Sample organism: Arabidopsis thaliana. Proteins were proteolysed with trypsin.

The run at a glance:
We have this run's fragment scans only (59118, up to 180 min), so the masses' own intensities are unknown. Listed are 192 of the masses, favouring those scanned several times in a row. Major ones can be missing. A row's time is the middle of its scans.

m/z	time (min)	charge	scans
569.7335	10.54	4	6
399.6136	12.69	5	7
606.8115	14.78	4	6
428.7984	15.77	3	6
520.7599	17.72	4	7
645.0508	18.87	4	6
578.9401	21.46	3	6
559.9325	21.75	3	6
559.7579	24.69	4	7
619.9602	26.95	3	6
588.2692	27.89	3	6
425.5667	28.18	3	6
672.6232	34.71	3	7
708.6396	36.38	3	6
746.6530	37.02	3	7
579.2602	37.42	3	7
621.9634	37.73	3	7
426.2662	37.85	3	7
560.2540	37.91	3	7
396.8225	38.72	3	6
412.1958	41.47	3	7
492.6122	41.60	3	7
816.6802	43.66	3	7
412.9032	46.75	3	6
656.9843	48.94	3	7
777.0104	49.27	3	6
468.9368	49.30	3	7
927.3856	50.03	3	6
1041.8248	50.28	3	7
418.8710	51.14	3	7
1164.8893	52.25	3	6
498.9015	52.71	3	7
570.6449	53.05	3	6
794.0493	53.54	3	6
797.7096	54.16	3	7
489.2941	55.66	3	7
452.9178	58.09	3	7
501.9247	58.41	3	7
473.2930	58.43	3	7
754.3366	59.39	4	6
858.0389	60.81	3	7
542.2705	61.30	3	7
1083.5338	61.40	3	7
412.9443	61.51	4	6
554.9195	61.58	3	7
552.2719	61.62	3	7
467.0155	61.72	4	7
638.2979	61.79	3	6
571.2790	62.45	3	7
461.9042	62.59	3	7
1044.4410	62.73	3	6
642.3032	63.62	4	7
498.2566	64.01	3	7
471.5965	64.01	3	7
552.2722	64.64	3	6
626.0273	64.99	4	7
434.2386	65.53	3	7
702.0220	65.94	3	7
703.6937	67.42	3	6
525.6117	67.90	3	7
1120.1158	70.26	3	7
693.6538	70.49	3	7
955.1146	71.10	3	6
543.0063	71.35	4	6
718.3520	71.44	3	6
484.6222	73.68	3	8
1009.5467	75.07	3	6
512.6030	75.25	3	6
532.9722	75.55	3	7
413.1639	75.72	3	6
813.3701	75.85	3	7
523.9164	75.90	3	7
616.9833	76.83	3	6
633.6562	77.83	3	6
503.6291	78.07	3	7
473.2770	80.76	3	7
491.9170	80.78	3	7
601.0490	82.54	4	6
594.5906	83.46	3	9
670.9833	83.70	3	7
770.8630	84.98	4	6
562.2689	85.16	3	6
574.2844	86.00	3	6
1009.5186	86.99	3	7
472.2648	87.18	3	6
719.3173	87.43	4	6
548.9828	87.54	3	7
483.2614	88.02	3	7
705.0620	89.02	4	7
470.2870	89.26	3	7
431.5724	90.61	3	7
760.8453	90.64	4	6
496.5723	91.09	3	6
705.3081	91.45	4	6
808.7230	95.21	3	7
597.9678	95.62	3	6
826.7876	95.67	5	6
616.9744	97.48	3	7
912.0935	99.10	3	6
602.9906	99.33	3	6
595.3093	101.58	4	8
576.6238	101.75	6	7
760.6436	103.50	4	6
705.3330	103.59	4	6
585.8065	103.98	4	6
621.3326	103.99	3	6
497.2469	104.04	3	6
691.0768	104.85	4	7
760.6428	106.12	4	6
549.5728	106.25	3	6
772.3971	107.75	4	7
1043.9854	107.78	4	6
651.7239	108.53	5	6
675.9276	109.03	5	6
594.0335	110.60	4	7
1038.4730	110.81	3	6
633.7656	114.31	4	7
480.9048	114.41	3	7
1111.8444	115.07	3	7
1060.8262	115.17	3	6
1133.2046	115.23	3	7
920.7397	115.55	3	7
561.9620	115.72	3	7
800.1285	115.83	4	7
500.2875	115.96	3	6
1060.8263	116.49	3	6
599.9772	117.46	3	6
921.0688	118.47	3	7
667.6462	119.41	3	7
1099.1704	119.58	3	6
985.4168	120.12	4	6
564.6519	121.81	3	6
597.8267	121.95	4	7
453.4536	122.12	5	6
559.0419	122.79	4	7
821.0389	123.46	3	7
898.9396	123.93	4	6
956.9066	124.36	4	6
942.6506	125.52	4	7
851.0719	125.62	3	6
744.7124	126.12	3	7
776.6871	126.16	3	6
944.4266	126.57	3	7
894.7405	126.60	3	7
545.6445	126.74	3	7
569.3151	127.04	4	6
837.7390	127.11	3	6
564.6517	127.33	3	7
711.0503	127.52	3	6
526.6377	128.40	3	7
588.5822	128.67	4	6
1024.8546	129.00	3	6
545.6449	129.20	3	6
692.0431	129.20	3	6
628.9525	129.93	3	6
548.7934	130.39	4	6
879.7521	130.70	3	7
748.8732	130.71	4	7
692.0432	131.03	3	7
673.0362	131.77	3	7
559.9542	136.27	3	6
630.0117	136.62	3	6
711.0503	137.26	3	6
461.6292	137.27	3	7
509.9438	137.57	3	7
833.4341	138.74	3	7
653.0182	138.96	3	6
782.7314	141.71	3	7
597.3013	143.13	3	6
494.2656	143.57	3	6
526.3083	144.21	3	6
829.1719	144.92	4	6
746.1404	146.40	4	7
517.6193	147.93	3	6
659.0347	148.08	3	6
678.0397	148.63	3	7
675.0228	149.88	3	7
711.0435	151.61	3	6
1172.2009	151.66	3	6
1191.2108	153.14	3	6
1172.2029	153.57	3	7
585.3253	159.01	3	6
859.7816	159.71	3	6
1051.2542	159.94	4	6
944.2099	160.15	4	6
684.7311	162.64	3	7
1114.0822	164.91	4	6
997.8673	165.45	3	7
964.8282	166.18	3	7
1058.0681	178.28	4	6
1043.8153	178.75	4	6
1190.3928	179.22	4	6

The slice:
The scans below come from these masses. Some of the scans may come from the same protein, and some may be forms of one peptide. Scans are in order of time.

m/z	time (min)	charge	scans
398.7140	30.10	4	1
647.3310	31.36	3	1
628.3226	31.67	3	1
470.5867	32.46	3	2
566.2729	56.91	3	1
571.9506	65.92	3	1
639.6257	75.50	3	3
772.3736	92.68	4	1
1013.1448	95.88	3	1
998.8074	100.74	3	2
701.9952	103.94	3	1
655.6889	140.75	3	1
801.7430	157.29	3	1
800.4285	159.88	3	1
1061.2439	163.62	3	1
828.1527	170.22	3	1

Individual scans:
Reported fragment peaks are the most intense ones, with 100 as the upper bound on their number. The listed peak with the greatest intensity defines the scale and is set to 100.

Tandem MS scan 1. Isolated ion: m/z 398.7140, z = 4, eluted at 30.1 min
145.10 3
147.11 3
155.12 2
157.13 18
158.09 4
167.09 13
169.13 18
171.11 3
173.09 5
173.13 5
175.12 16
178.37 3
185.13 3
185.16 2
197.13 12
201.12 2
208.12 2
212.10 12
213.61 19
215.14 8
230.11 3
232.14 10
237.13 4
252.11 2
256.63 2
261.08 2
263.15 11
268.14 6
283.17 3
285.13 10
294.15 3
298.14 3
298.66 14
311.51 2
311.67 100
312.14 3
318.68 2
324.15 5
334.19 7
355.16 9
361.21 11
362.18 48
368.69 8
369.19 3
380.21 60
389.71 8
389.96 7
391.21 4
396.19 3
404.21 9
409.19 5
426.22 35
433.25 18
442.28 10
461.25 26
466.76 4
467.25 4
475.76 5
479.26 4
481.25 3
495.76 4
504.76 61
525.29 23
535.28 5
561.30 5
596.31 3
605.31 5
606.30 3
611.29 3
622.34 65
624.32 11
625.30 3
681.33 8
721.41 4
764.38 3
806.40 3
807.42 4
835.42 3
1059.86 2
Best hit: ELHVYGTAVPVH(cam)GR
Chance of being right: 90%
Source protein: Elongator complex protein 3 (HAG3, Q93ZR1)
Labelled peaks: 145.10 -> internal-TA-CO | 158.09 -> y1-NH3 | 169.13 -> internal-VP-CO | 171.11 -> internal-AV | 173.09 -> internal-TA | 175.12 -> y1 | 197.13 -> internal-VP | 208.12 -> y5³⁺ | 212.10 -> internal-GTA-H2O | 213.61 -> y3²⁺ | 215.14 -> a2 | 230.11 -> internal-GTA | 232.14 -> y2 | 237.13 -> internal-HV | 252.11 -> internal-H(cam)G | 263.15 -> y4²⁺ | 294.15 -> internal-VH(cam) | 311.67 -> y5²⁺ | 361.21 -> y6²⁺ | 362.18 -> b3-H2O | 391.21 -> internal-PVH(cam) | 409.19 -> y3-NH3 | 426.22 -> y3 | 461.25 -> b4-H2O | 466.76 -> y9-H2O²⁺ | 467.25 -> y9-NH3²⁺ | 475.76 -> y9²⁺ | 479.26 -> b4 | 525.29 -> y4 | 605.31 -> y5-NH3 | 622.34 -> y5 | 624.32 -> b5-H2O | 681.33 -> b6-H2O | 721.41 -> y6

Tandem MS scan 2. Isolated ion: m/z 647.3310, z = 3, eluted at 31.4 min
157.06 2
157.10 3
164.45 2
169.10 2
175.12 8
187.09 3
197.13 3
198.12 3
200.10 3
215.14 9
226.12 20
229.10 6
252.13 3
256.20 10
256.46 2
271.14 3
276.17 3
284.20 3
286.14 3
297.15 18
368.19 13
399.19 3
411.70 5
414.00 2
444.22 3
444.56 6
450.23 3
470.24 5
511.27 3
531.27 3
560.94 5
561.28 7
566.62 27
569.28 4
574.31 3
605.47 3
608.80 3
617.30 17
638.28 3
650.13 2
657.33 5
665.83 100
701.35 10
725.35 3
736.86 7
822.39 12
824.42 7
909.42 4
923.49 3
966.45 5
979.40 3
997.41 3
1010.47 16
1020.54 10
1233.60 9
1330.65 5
Best hit: ELPQAAPPGLGSPH(cam)QNNR
Chance of being right: 70%
Source protein: GATA transcription factor 28 (GATA28, Q8H1G0), if the peptide is right
Labelled peaks: 169.10 -> internal-AP | 175.12 -> y1 | 198.12 -> internal-PQ-CO | 200.10 -> internal-QA | 215.14 -> a2 | 226.12 -> internal-PQ | 252.13 -> internal-PPG | 271.14 -> internal-QAA | 297.15 -> internal-PQA | 368.19 -> internal-PQAA | 411.70 -> y6²⁺ | 450.23 -> b4-H2O | 531.27 -> y4 | 566.62 -> y16³⁺ | 608.80 -> y11-NH3²⁺ | 617.30 -> y11²⁺ | 657.33 -> y12-NH3²⁺ | 665.83 -> y12²⁺ | 701.35 -> y13²⁺ | 725.35 -> y5 | 736.86 -> y14²⁺ | 822.39 -> y6 | 909.42 -> y7 | 966.45 -> y8 | 1233.60 -> y11 | 1330.65 -> y12

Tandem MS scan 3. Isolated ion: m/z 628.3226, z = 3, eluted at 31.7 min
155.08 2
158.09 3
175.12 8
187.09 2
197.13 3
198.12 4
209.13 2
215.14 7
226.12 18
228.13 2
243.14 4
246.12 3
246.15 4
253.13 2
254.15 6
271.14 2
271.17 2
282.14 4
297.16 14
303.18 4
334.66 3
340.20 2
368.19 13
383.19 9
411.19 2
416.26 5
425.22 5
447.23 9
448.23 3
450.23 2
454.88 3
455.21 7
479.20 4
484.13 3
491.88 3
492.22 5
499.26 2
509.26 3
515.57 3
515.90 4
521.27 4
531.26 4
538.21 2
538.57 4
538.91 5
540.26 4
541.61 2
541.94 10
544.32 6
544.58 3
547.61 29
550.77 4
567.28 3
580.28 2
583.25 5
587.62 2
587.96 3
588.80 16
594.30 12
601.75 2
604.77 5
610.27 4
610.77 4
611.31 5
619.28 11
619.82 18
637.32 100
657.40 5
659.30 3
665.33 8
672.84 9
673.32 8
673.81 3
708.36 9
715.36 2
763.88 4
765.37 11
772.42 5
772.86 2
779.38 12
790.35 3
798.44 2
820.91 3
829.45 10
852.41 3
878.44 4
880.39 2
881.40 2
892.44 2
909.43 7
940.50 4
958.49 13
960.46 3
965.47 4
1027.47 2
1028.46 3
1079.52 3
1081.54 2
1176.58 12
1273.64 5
Best hit: ELPQAAPPGLGSPHQNNR
Chance of being right: 99%
Source protein: GATA transcription factor 28 (GATA28, Q8H1G0)
Labelled peaks: 158.09 -> y1-NH3 | 175.12 -> y1 | 215.14 -> a2 | 228.13 -> internal-GLG | 271.14 -> internal-QAA | 297.16 -> internal-PQA | 334.66 -> y5²⁺ | 368.19 -> internal-PQAA | 383.19 -> y6²⁺ | 450.23 -> b4-H2O | 455.21 -> y8²⁺ | 521.27 -> b5-H2O | 531.26 -> y4 | 540.26 -> y10²⁺ | 547.61 -> y16³⁺ | 580.28 -> y11-NH3²⁺ | 588.80 -> y11²⁺ | 637.32 -> y12²⁺ | 672.84 -> y13²⁺ | 708.36 -> y14²⁺ | 763.88 -> y15-NH3²⁺ | 765.37 -> y6 | 820.91 -> y16²⁺ | 852.41 -> y7 | 909.43 -> y8 | 1079.52 -> y10 | 1176.58 -> y11 | 1273.64 -> y12

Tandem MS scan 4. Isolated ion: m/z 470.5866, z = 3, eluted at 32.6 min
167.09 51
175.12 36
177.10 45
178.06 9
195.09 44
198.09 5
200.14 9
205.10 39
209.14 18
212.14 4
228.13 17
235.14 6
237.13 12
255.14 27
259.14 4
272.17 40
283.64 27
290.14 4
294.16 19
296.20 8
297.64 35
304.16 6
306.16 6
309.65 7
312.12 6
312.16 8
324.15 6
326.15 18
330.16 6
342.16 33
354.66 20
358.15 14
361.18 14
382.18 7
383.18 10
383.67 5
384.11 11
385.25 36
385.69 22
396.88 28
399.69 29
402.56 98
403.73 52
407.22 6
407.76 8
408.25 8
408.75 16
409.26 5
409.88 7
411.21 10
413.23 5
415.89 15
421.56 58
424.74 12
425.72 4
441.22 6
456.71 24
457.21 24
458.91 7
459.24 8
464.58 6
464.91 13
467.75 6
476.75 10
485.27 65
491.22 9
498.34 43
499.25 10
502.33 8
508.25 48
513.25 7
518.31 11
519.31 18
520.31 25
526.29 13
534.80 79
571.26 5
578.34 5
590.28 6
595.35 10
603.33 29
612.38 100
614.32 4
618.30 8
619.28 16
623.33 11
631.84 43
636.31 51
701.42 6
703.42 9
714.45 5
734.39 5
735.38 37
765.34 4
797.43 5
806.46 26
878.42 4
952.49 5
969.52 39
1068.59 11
Best hit: FGHVYH(cam)NLLPR
Chance of being right: 90%
Source protein: Transcription initiation factor TFIID subunit 6b (TAF6B, F4HVA6)
Labelled peaks: 167.09 -> internal-GH-CO | 175.12 -> y1 | 177.10 -> a2 | 195.09 -> internal-GH | 200.14 -> internal-NL-CO | 205.10 -> b2 | 209.14 -> internal-HV-CO | 228.13 -> internal-NL | 237.13 -> internal-HV | 255.14 -> y2-NH3 | 272.17 -> y2 | 294.16 -> internal-GHV | 324.15 -> b3-H2O | 342.16 -> b3 | 358.15 -> internal-YH(cam) | 385.25 -> y3 | 399.69 -> b6²⁺ | 402.56 -> y9³⁺ | 403.73 -> y6²⁺ | 413.23 -> a4 | 421.56 -> y10³⁺ | 441.22 -> b4 | 456.71 -> b7²⁺ | 457.21 -> b7²⁺ M+1 | 464.58 -> precursor-H2O³⁺ | 464.91 -> precursor-NH3³⁺ | 476.75 -> y7-NH3²⁺ | 485.27 -> y7²⁺ | 498.34 -> y4 | 513.25 -> b8²⁺ | 526.29 -> y8-NH3²⁺ | 534.80 -> y8²⁺ | 571.26 -> internal-VYH(cam)N | 595.35 -> y5-NH3 | 603.33 -> y9²⁺ | 612.38 -> y5 | 631.84 -> y10²⁺ | 806.46 -> y6 | 952.49 -> y7-NH3 | 969.52 -> y7 | 1068.59 -> y8

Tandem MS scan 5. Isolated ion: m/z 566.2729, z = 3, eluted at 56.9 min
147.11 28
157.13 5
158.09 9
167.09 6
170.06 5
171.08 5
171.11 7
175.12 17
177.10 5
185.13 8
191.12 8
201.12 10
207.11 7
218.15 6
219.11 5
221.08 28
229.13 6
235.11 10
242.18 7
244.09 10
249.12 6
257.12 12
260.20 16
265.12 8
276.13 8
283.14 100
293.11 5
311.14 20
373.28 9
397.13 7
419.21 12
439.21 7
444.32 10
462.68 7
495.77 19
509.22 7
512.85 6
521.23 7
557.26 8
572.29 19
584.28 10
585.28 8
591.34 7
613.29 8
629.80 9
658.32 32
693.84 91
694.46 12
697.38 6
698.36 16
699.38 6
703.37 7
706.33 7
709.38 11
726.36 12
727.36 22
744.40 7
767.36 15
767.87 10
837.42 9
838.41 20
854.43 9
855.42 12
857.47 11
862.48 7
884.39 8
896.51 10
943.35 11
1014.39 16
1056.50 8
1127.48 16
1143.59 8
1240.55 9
Best hit: YFAGDSC(cam)SDHIALLK
Chance of being right: 99%
Source protein: DExH-box ATP-dependent RNA helicase DExH1 (At2g35920, F4ILR7)
Labelled peaks: 147.11 -> y1 | 157.13 -> internal-IA-CO | 185.13 -> internal-IA | 191.12 -> internal-FA-CO | 219.11 -> internal-FA | 242.18 -> y2-H2O | 244.09 -> internal-AGD | 260.20 -> y2 | 276.13 -> internal-FAG | 283.14 -> a2 | 311.14 -> b2 | 373.28 -> y3 | 444.32 -> y4 | 572.29 -> y10²⁺ | 629.80 -> y11²⁺ | 658.32 -> y12²⁺ | 693.84 -> y13²⁺ | 694.46 -> y6 | 767.36 -> y14²⁺ | 896.51 -> y8 | 1143.59 -> y10

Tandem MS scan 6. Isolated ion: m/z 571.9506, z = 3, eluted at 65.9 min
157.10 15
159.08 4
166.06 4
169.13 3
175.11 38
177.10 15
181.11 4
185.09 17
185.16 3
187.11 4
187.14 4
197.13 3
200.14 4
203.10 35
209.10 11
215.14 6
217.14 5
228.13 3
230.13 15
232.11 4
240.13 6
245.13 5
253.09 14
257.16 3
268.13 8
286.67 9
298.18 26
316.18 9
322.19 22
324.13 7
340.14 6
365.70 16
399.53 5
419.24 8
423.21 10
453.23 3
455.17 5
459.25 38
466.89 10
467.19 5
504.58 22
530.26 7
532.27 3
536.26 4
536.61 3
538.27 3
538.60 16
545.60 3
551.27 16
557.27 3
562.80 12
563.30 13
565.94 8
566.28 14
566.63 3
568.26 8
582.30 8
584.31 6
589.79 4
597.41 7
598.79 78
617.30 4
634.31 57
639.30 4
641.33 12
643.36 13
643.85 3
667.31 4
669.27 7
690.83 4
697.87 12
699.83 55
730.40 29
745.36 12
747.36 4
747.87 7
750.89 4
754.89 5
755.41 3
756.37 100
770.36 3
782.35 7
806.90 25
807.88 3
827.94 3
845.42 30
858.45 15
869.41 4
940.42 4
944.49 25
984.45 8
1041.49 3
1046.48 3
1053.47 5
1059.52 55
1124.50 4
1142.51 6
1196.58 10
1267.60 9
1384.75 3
Best hit: TTLMAHDVDSALHFR
Chance of being right: 99%
Source protein: Transcription initiation factor TFIID subunit 6b (TAF6B, F4HVA6)
Labelled peaks: 159.08 -> internal-SA | 175.11 -> a2 | 181.11 -> internal-AH-CO | 185.09 -> b2-H2O | 187.14 -> internal-TL-CO | 197.13 -> internal-TL-H2O | 203.10 -> b2 | 209.10 -> internal-AH | 215.14 -> internal-TL | 217.14 -> internal-LM-CO | 230.13 -> y3²⁺ | 245.13 -> internal-LM | 253.09 -> internal-HD | 286.67 -> y4²⁺ | 298.18 -> b3-H2O | 316.18 -> b3 | 322.19 -> y2 | 324.13 -> internal-AHD | 340.14 -> internal-MAH | 365.70 -> y6²⁺ | 453.23 -> internal-LMAH | 455.17 -> internal-MAHD | 459.25 -> y3 | 466.89 -> y12³⁺ | 467.19 -> internal-HDVD | 504.58 -> y13³⁺ | 530.26 -> y9²⁺ | 538.27 -> y14³⁺ | 565.94 -> precursor-H2O³⁺ | 566.28 -> precursor-H2O³⁺ M+1 | 589.79 -> y10-H2O²⁺ | 598.79 -> y10²⁺ | 634.31 -> y11²⁺ | 643.36 -> y5 | 690.83 -> y12-H2O²⁺ | 699.83 -> y12²⁺ | 730.40 -> y6 | 756.37 -> y13²⁺ | 806.90 -> y14²⁺ | 845.42 -> y7 | 869.41 -> b8 | 944.49 -> y8 | 984.45 -> b9 | 1053.47 -> b10-H2O | 1059.52 -> y9 | 1124.50 -> b11-H2O | 1142.51 -> b11 | 1196.58 -> y10

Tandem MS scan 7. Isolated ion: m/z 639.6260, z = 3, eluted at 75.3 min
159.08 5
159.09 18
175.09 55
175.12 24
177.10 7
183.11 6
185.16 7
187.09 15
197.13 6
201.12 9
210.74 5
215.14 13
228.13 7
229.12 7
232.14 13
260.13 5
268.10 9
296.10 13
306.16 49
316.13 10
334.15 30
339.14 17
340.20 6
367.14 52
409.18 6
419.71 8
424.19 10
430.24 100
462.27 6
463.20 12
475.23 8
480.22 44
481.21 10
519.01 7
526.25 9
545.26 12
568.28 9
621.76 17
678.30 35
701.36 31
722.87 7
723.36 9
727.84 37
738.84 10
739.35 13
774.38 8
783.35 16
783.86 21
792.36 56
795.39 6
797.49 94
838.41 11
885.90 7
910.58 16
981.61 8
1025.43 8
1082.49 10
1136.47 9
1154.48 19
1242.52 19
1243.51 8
Best hit: FWEVIC(cam)DEHGVDPTGR
Chance of being right: 99%
Source protein: Tubulin beta-1 chain (TUBB1, P12411)
Labelled peaks: 159.08 -> internal-TG | 159.09 -> imm. W | 175.12 -> y1 | 201.12 -> internal-EV-CO | 229.12 -> internal-EV | 232.14 -> y2 | 306.16 -> a2 | 316.13 -> internal-WE | 334.15 -> b2 | 409.18 -> internal-HGVD | 419.71 -> y8²⁺ | 430.24 -> y4 | 463.20 -> b3 | 475.23 -> y9-H2O²⁺ | 545.26 -> y5 | 621.76 -> y11²⁺ | 678.30 -> y12²⁺ | 701.36 -> y7 | 727.84 -> y13²⁺ | 783.35 -> y14-H2O²⁺ | 792.36 -> y14²⁺ | 838.41 -> y8 | 1082.49 -> y10 | 1242.52 -> y11

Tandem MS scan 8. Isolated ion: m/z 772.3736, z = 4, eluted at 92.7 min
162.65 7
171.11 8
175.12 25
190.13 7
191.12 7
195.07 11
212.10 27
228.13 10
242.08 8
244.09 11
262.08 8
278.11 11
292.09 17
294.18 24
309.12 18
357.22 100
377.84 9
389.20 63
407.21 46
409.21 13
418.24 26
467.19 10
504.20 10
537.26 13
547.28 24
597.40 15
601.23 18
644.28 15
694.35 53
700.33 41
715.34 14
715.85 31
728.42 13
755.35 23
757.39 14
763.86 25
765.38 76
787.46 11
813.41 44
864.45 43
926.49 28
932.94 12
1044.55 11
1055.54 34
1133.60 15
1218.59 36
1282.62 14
Best hit: not identified

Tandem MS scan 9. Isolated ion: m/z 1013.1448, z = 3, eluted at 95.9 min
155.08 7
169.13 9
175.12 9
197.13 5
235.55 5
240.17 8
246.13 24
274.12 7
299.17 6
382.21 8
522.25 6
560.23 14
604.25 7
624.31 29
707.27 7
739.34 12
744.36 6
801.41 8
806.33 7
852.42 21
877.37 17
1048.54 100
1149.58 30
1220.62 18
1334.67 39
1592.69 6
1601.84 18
Best hit: (carb)-MVSTSEQAPSSSSNPGINATPVLDFSGGTR
Chance of being right: 35%
Source protein: Homeobox-leucine zipper protein HDG6 (HDG6, Q9FVI6), if the peptide is right
Labelled peaks: 155.08 -> internal-PG | 169.13 -> internal-PV-CO | 175.12 -> y1 | 197.13 -> internal-PV | 246.13 -> a2 | 274.12 -> b2 | 299.17 -> internal-INA | 382.21 -> internal-NPGI | 560.23 -> internal-PSSSSN | 624.31 -> y6 | 739.34 -> y7 | 801.41 -> y16²⁺ | 806.33 -> b7 | 852.42 -> y8 | 877.37 -> b8 | 1048.54 -> y10 | 1149.58 -> y11 | 1220.62 -> y12 | 1334.67 -> y13 | 1601.84 -> y16

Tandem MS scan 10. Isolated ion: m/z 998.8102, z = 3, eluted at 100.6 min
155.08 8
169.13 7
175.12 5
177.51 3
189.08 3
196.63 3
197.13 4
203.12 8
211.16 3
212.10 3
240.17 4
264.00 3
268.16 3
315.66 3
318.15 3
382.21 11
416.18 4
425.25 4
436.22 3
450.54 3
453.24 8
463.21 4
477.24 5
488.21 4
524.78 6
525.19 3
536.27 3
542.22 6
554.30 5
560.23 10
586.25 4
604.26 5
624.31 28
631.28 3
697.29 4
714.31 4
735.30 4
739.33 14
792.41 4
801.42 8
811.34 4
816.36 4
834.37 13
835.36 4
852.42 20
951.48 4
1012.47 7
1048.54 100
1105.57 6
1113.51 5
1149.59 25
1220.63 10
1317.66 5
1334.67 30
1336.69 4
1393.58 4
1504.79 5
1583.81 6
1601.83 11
Best hit: MVSTSEQAPSSSSNPGINATPVLDFSGGTR
Chance of being right: 90%
Source protein: Homeobox-leucine zipper protein HDG6 (HDG6, Q9FVI6)
Labelled peaks: 155.08 -> internal-PG | 169.13 -> internal-PV-CO | 175.12 -> y1 | 189.08 -> internal-ST | 197.13 -> internal-PV | 203.12 -> a2 | 212.10 -> internal-NP | 268.16 -> internal-PGI | 318.15 -> b3 | 382.21 -> internal-NPGI | 416.18 -> internal-SEQA | 453.24 -> internal-PGINA | 463.21 -> internal-LDFS | 477.24 -> y5 | 524.78 -> y10²⁺ | 554.30 -> internal-PGINAT | 560.23 -> internal-PSSSSN | 624.31 -> y6 | 739.33 -> y7 | 792.41 -> y16-H2O²⁺ | 801.42 -> y16²⁺ | 816.36 -> b8-H2O | 834.37 -> b8 | 852.42 -> y8 | 951.48 -> y9 | 1048.54 -> y10 | 1149.59 -> y11 | 1220.63 -> y12 | 1334.67 -> y13 | 1393.58 -> b14 | 1504.79 -> y15 | 1583.81 -> y16-H2O | 1601.83 -> y16

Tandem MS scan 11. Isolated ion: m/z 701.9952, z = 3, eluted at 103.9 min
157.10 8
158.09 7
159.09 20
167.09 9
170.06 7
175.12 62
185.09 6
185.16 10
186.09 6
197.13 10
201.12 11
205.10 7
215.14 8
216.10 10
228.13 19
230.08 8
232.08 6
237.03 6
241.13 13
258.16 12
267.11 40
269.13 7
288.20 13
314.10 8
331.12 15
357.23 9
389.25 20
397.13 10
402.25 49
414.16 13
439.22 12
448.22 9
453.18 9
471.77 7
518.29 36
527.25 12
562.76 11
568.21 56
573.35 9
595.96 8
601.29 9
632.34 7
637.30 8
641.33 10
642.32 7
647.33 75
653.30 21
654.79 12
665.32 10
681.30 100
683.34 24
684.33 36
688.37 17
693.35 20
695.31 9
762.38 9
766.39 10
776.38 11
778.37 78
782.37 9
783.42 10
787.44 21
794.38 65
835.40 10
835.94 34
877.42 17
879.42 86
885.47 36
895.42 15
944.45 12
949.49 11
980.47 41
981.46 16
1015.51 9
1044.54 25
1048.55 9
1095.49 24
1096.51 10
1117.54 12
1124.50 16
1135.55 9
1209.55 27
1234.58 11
Best hit: HEWDILTNDTTMEETIR
Chance of being right: 99%
Source protein: Homeobox-leucine zipper protein HDG6 (HDG6, Q9FVI6)
Labelled peaks: 158.09 -> y1-NH3 | 159.09 -> imm. W | 175.12 -> y1 | 197.13 -> internal-LT-H2O | 215.14 -> internal-LT | 216.10 -> internal-TN | 230.08 -> internal-ND | 267.11 -> b2 | 288.20 -> y2 | 331.12 -> internal-TND | 389.25 -> y3 | 439.22 -> b7-H2O²⁺ | 448.22 -> b7²⁺ | 453.18 -> b3 | 518.29 -> y4 | 562.76 -> b9²⁺ | 568.21 -> b4 | 647.33 -> y5 | 653.30 -> a5 | 654.79 -> b11-H2O²⁺ | 681.30 -> b5 | 766.39 -> a6 | 776.38 -> b6-H2O | 778.37 -> y6 | 794.38 -> b6 | 877.42 -> b7-H2O | 879.42 -> y7 | 980.47 -> y8 | 1095.49 -> y9 | 1124.50 -> b9 | 1209.55 -> y10

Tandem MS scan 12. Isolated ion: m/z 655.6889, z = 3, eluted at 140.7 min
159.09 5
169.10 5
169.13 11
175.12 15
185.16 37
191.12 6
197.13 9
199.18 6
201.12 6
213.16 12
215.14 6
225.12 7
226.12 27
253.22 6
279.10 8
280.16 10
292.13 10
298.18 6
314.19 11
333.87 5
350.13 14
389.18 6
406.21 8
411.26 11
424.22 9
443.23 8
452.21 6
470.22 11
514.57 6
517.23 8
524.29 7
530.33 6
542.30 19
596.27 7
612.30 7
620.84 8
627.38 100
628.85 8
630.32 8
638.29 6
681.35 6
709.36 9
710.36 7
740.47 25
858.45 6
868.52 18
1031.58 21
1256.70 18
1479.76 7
Best hit: VIYDAFPQYQLPEIIR
Chance of being right: 99%
Source protein: DExH-box ATP-dependent RNA helicase DExH1 (At2g35920, F4ILR7)
Labelled peaks: 175.12 -> y1 | 185.16 -> a2 | 213.16 -> b2 | 226.12 -> internal-PQ | 279.10 -> internal-YD | 292.13 -> internal-QY | 314.19 -> y5²⁺ | 350.13 -> internal-YDA | 530.33 -> y4 | 627.38 -> y5 | 628.85 -> y10²⁺ | 630.32 -> internal-PQYQL | 740.47 -> y6 | 868.52 -> y7 | 1031.58 -> y8 | 1256.70 -> y10

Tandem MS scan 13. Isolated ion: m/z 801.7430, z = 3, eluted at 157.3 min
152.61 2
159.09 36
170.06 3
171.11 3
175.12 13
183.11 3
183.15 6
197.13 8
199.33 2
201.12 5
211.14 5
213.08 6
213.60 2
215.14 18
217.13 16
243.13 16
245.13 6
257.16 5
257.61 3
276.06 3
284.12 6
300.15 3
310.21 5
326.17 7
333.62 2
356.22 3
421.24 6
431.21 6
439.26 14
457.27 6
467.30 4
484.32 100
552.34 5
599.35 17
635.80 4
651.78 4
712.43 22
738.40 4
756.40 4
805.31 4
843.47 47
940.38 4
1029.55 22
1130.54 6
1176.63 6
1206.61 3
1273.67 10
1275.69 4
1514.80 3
Best hit: ELITLGEVDC(cam)PFWMIDPIVR
Chance of being right: 99%
Source protein: Homeobox-leucine zipper protein HDG6 (HDG6, Q9FVI6)
Labelled peaks: 159.09 -> imm. W | 171.11 -> internal-LG | 175.12 -> y1 | 183.15 -> internal-PI-CO | 211.14 -> internal-PI | 213.08 -> internal-DP | 215.14 -> a2 | 217.13 -> internal-PF-CO | 243.13 -> b2 | 245.13 -> internal-PF | 257.16 -> y2-NH3 | 276.06 -> internal-DC(cam) | 300.15 -> internal-LGE | 310.21 -> internal-PIV | 326.17 -> internal-IDP | 356.22 -> b3 | 431.21 -> internal-PFW | 439.26 -> b4-H2O | 457.27 -> b4 | 467.30 -> y4-NH3 | 484.32 -> y4 | 552.34 -> b5-H2O | 599.35 -> y5 | 712.43 -> y6 | 738.40 -> b7-H2O | 843.47 -> y7 | 1029.55 -> y8 | 1130.54 -> b10 | 1176.63 -> y9 | 1273.67 -> y10

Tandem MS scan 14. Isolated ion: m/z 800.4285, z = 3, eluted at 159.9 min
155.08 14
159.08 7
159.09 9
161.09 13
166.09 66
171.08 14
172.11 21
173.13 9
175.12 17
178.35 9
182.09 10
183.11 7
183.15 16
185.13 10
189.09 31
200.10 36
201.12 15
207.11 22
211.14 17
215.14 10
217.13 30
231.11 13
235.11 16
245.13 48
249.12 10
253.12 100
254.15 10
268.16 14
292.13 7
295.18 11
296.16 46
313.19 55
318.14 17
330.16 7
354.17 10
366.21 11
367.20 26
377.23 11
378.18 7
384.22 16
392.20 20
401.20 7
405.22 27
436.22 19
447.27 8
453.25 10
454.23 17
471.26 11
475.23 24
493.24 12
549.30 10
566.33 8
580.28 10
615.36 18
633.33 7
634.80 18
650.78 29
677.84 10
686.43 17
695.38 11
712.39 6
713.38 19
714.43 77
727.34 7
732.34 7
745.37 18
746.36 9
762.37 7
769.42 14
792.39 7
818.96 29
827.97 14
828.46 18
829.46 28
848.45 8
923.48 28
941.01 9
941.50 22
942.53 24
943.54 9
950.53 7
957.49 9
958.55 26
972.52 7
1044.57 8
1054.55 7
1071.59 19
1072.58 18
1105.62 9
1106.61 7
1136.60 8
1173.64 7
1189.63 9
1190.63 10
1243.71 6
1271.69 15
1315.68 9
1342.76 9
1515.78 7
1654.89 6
Best hit: QALASLEIDPGLHPLVPFFTSF
Chance of being right: 99%
Source protein: Transcription initiation factor TFIID subunit 6b (TAF6B, F4HVA6)
Labelled peaks: 166.09 -> y1 | 172.11 -> a2 | 182.09 -> b2-H2O | 200.10 -> b2 | 235.11 -> y2-H2O | 253.12 -> y2 | 268.16 -> internal-PGL | 295.18 -> b3-H2O | 296.16 -> b3-NH3 | 313.19 -> b3 | 330.16 -> internal-SLE | 354.17 -> y3 | 366.21 -> b4-H2O | 367.20 -> b4-NH3 | 384.22 -> b4 | 392.20 -> internal-PFF | 401.20 -> internal-ASLE | 405.22 -> internal-PGLH | 453.25 -> b5-H2O | 454.23 -> b5-NH3 | 471.26 -> b5 | 493.24 -> internal-PFFT | 566.33 -> b6-H2O | 580.28 -> internal-PFFTS | 615.36 -> internal-PGLHPL | 695.38 -> b7-H2O | 713.38 -> b7 | 727.34 -> y6-H2O | 769.42 -> b15-H2O²⁺ | 818.96 -> b16-H2O²⁺ | 827.97 -> b16²⁺ | 828.46 -> b16²⁺ M+1 | 923.48 -> b9-H2O | 941.01 -> b18-H2O²⁺ | 1054.55 -> y9 | 1190.63 -> b12-H2O

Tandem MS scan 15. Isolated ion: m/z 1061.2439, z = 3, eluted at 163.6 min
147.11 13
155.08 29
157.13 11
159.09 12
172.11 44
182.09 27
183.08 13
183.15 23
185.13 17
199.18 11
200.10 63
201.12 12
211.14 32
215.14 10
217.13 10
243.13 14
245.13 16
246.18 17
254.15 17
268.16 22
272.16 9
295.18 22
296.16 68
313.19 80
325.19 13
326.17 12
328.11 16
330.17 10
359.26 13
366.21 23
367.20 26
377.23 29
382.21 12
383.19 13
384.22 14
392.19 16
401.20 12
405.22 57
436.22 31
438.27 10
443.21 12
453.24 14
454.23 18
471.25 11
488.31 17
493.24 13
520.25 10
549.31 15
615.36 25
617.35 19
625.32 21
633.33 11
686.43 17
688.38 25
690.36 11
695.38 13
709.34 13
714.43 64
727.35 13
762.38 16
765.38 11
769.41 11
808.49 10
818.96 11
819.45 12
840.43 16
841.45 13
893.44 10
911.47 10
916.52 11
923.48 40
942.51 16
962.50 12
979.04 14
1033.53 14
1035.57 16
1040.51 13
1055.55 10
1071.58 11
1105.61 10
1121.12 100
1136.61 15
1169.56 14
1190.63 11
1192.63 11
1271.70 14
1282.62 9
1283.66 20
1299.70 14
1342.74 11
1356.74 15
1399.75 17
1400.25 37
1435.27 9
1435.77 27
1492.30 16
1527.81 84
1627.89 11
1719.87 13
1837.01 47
Compared with scan 14, the neutral mass is about 782.45 Da heavier. Recurring here: scan 14's b2, b3 and b4. Shifted by that mass: scan 14's y2 to 1035.57 (y9 here), y3 to 1136.61 (y10 here), y9 to 1837.01 (y16 here).
Best hit: QALASLEIDPGLHPLVPFFTSFIAEEIVK
Chance of being right: 99%
Source protein: Transcription initiation factor TFIID subunit 6b (TAF6B, F4HVA6)
Labelled peaks: 147.11 -> y1 | 155.08 -> internal-PG | 157.13 -> internal-AL-CO | 172.11 -> a2 | 182.09 -> b2-H2O | 183.08 -> b2-NH3 | 183.15 -> internal-PL-CO | 185.13 -> internal-AL | 200.10 -> b2 | 201.12 -> internal-SL | 211.14 -> internal-PL | 215.14 -> internal-LE-CO | 217.13 -> internal-PF-CO | 243.13 -> internal-LE | 245.13 -> internal-PF | 246.18 -> y2 | 254.15 -> internal-LAS-H2O | 268.16 -> internal-PGL | 272.16 -> internal-LAS | 295.18 -> b3-H2O | 296.16 -> b3-NH3 | 313.19 -> b3 | 326.17 -> internal-IDP | 330.17 -> internal-SLE | 359.26 -> y3 | 366.21 -> b4-H2O | 367.20 -> b4-NH3 | 383.19 -> internal-IDPG | 384.22 -> b4 | 392.19 -> internal-PFF | 401.20 -> internal-ASLE | 405.22 -> internal-PGLH | 443.21 -> internal-IAEE | 453.24 -> b5-H2O | 454.23 -> b5-NH3 | 488.31 -> y4 | 493.24 -> internal-PFFT | 615.36 -> internal-PGLHPL | 617.35 -> y5 | 688.38 -> y6 | 727.35 -> internal-PFFTSF | 818.96 -> b16-H2O²⁺ | 819.45 -> b16-NH3²⁺ | 923.48 -> b9-H2O | 1035.57 -> y9 | 1121.12 -> y20²⁺ | 1136.61 -> y10 | 1190.63 -> b12-H2O | 1299.70 -> y23²⁺ | 1399.75 -> y25²⁺ | 1400.25 -> y25²⁺ M+1 | 1435.27 -> y26²⁺ | 1435.77 -> y26²⁺ M+1 | 1527.81 -> y13 | 1837.01 -> y16

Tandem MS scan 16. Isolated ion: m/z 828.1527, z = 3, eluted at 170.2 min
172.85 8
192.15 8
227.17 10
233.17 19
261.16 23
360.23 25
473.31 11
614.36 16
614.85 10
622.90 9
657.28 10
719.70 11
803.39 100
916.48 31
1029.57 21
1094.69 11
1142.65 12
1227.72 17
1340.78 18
Best hit: FLVLPNLGPYLLLLLPEMGLEK
Chance of being right: 90%
Source protein: Transcription initiation factor TFIID subunit 6b (TAF6B, F4HVA6)
Labelled peaks: 227.17 -> internal-LL | 233.17 -> a2 | 261.16 -> b2 | 360.23 -> b3 | 473.31 -> b4 | 803.39 -> y7 | 916.48 -> y8 | 1029.57 -> y9 | 1142.65 -> y10 | 1227.72 -> b11 | 1340.78 -> b12

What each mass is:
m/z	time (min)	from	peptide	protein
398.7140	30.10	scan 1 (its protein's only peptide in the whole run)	ELHVYGTAVPVH(cam)GR	HAG3 (rests on one peptide)
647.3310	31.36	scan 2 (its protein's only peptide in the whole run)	ELPQAAPPGLGSPH(cam)QNNR (uncertain)	GATA28, if the peptide is right (rests on one peptide)
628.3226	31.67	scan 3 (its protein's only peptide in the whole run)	ELPQAAPPGLGSPHQNNR	GATA28 (rests on one peptide)
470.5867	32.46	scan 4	FGHVYH(cam)NLLPR	TAF6B
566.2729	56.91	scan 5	YFAGDSC(cam)SDHIALLK	At2g35920
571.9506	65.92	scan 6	TTLMAHDVDSALHFR	TAF6B
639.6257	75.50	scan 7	FWEVIC(cam)DEHGVDPTGR	TUBB1
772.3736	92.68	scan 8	not assigned	-
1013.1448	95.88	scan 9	(carb)-MVSTSEQAPSSSSNPGINATPVLDFSGGTR (only a guess)	HDG6, if the peptide is right
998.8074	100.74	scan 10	MVSTSEQAPSSSSNPGINATPVLDFSGGTR	HDG6
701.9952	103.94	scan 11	HEWDILTNDTTMEETIR	HDG6
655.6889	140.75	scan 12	VIYDAFPQYQLPEIIR	At2g35920
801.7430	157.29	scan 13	ELITLGEVDC(cam)PFWMIDPIVR	HDG6
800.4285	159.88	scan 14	QALASLEIDPGLHPLVPFFTSF	TAF6B
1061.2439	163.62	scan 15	QALASLEIDPGLHPLVPFFTSFIAEEIVK	TAF6B
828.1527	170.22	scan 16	FLVLPNLGPYLLLLLPEMGLEK	TAF6B

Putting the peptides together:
- Scans 4, 6, 14, 15 and 16: 5 peptides of Transcription initiation factor TFIID subunit 6b (TAF6B, F4HVA6). These scans cover residues 75-89, 206-234, 306-316 and 352-373 of its 527 residues.
- Scans 5 and 12: 2 peptides of DExH-box ATP-dependent RNA helicase DExH1 (At2g35920, F4ILR7). These scans cover residues 634-649 and 763-777 of its 995 residues.
- Scans 10, 11 and 13: 3 peptides of Homeobox-leucine zipper protein HDG6 (HDG6, Q9FVI6). These scans cover residues 175-204, 223-242 and 540-556 of its 686 residues. Scan 9 may belong here too.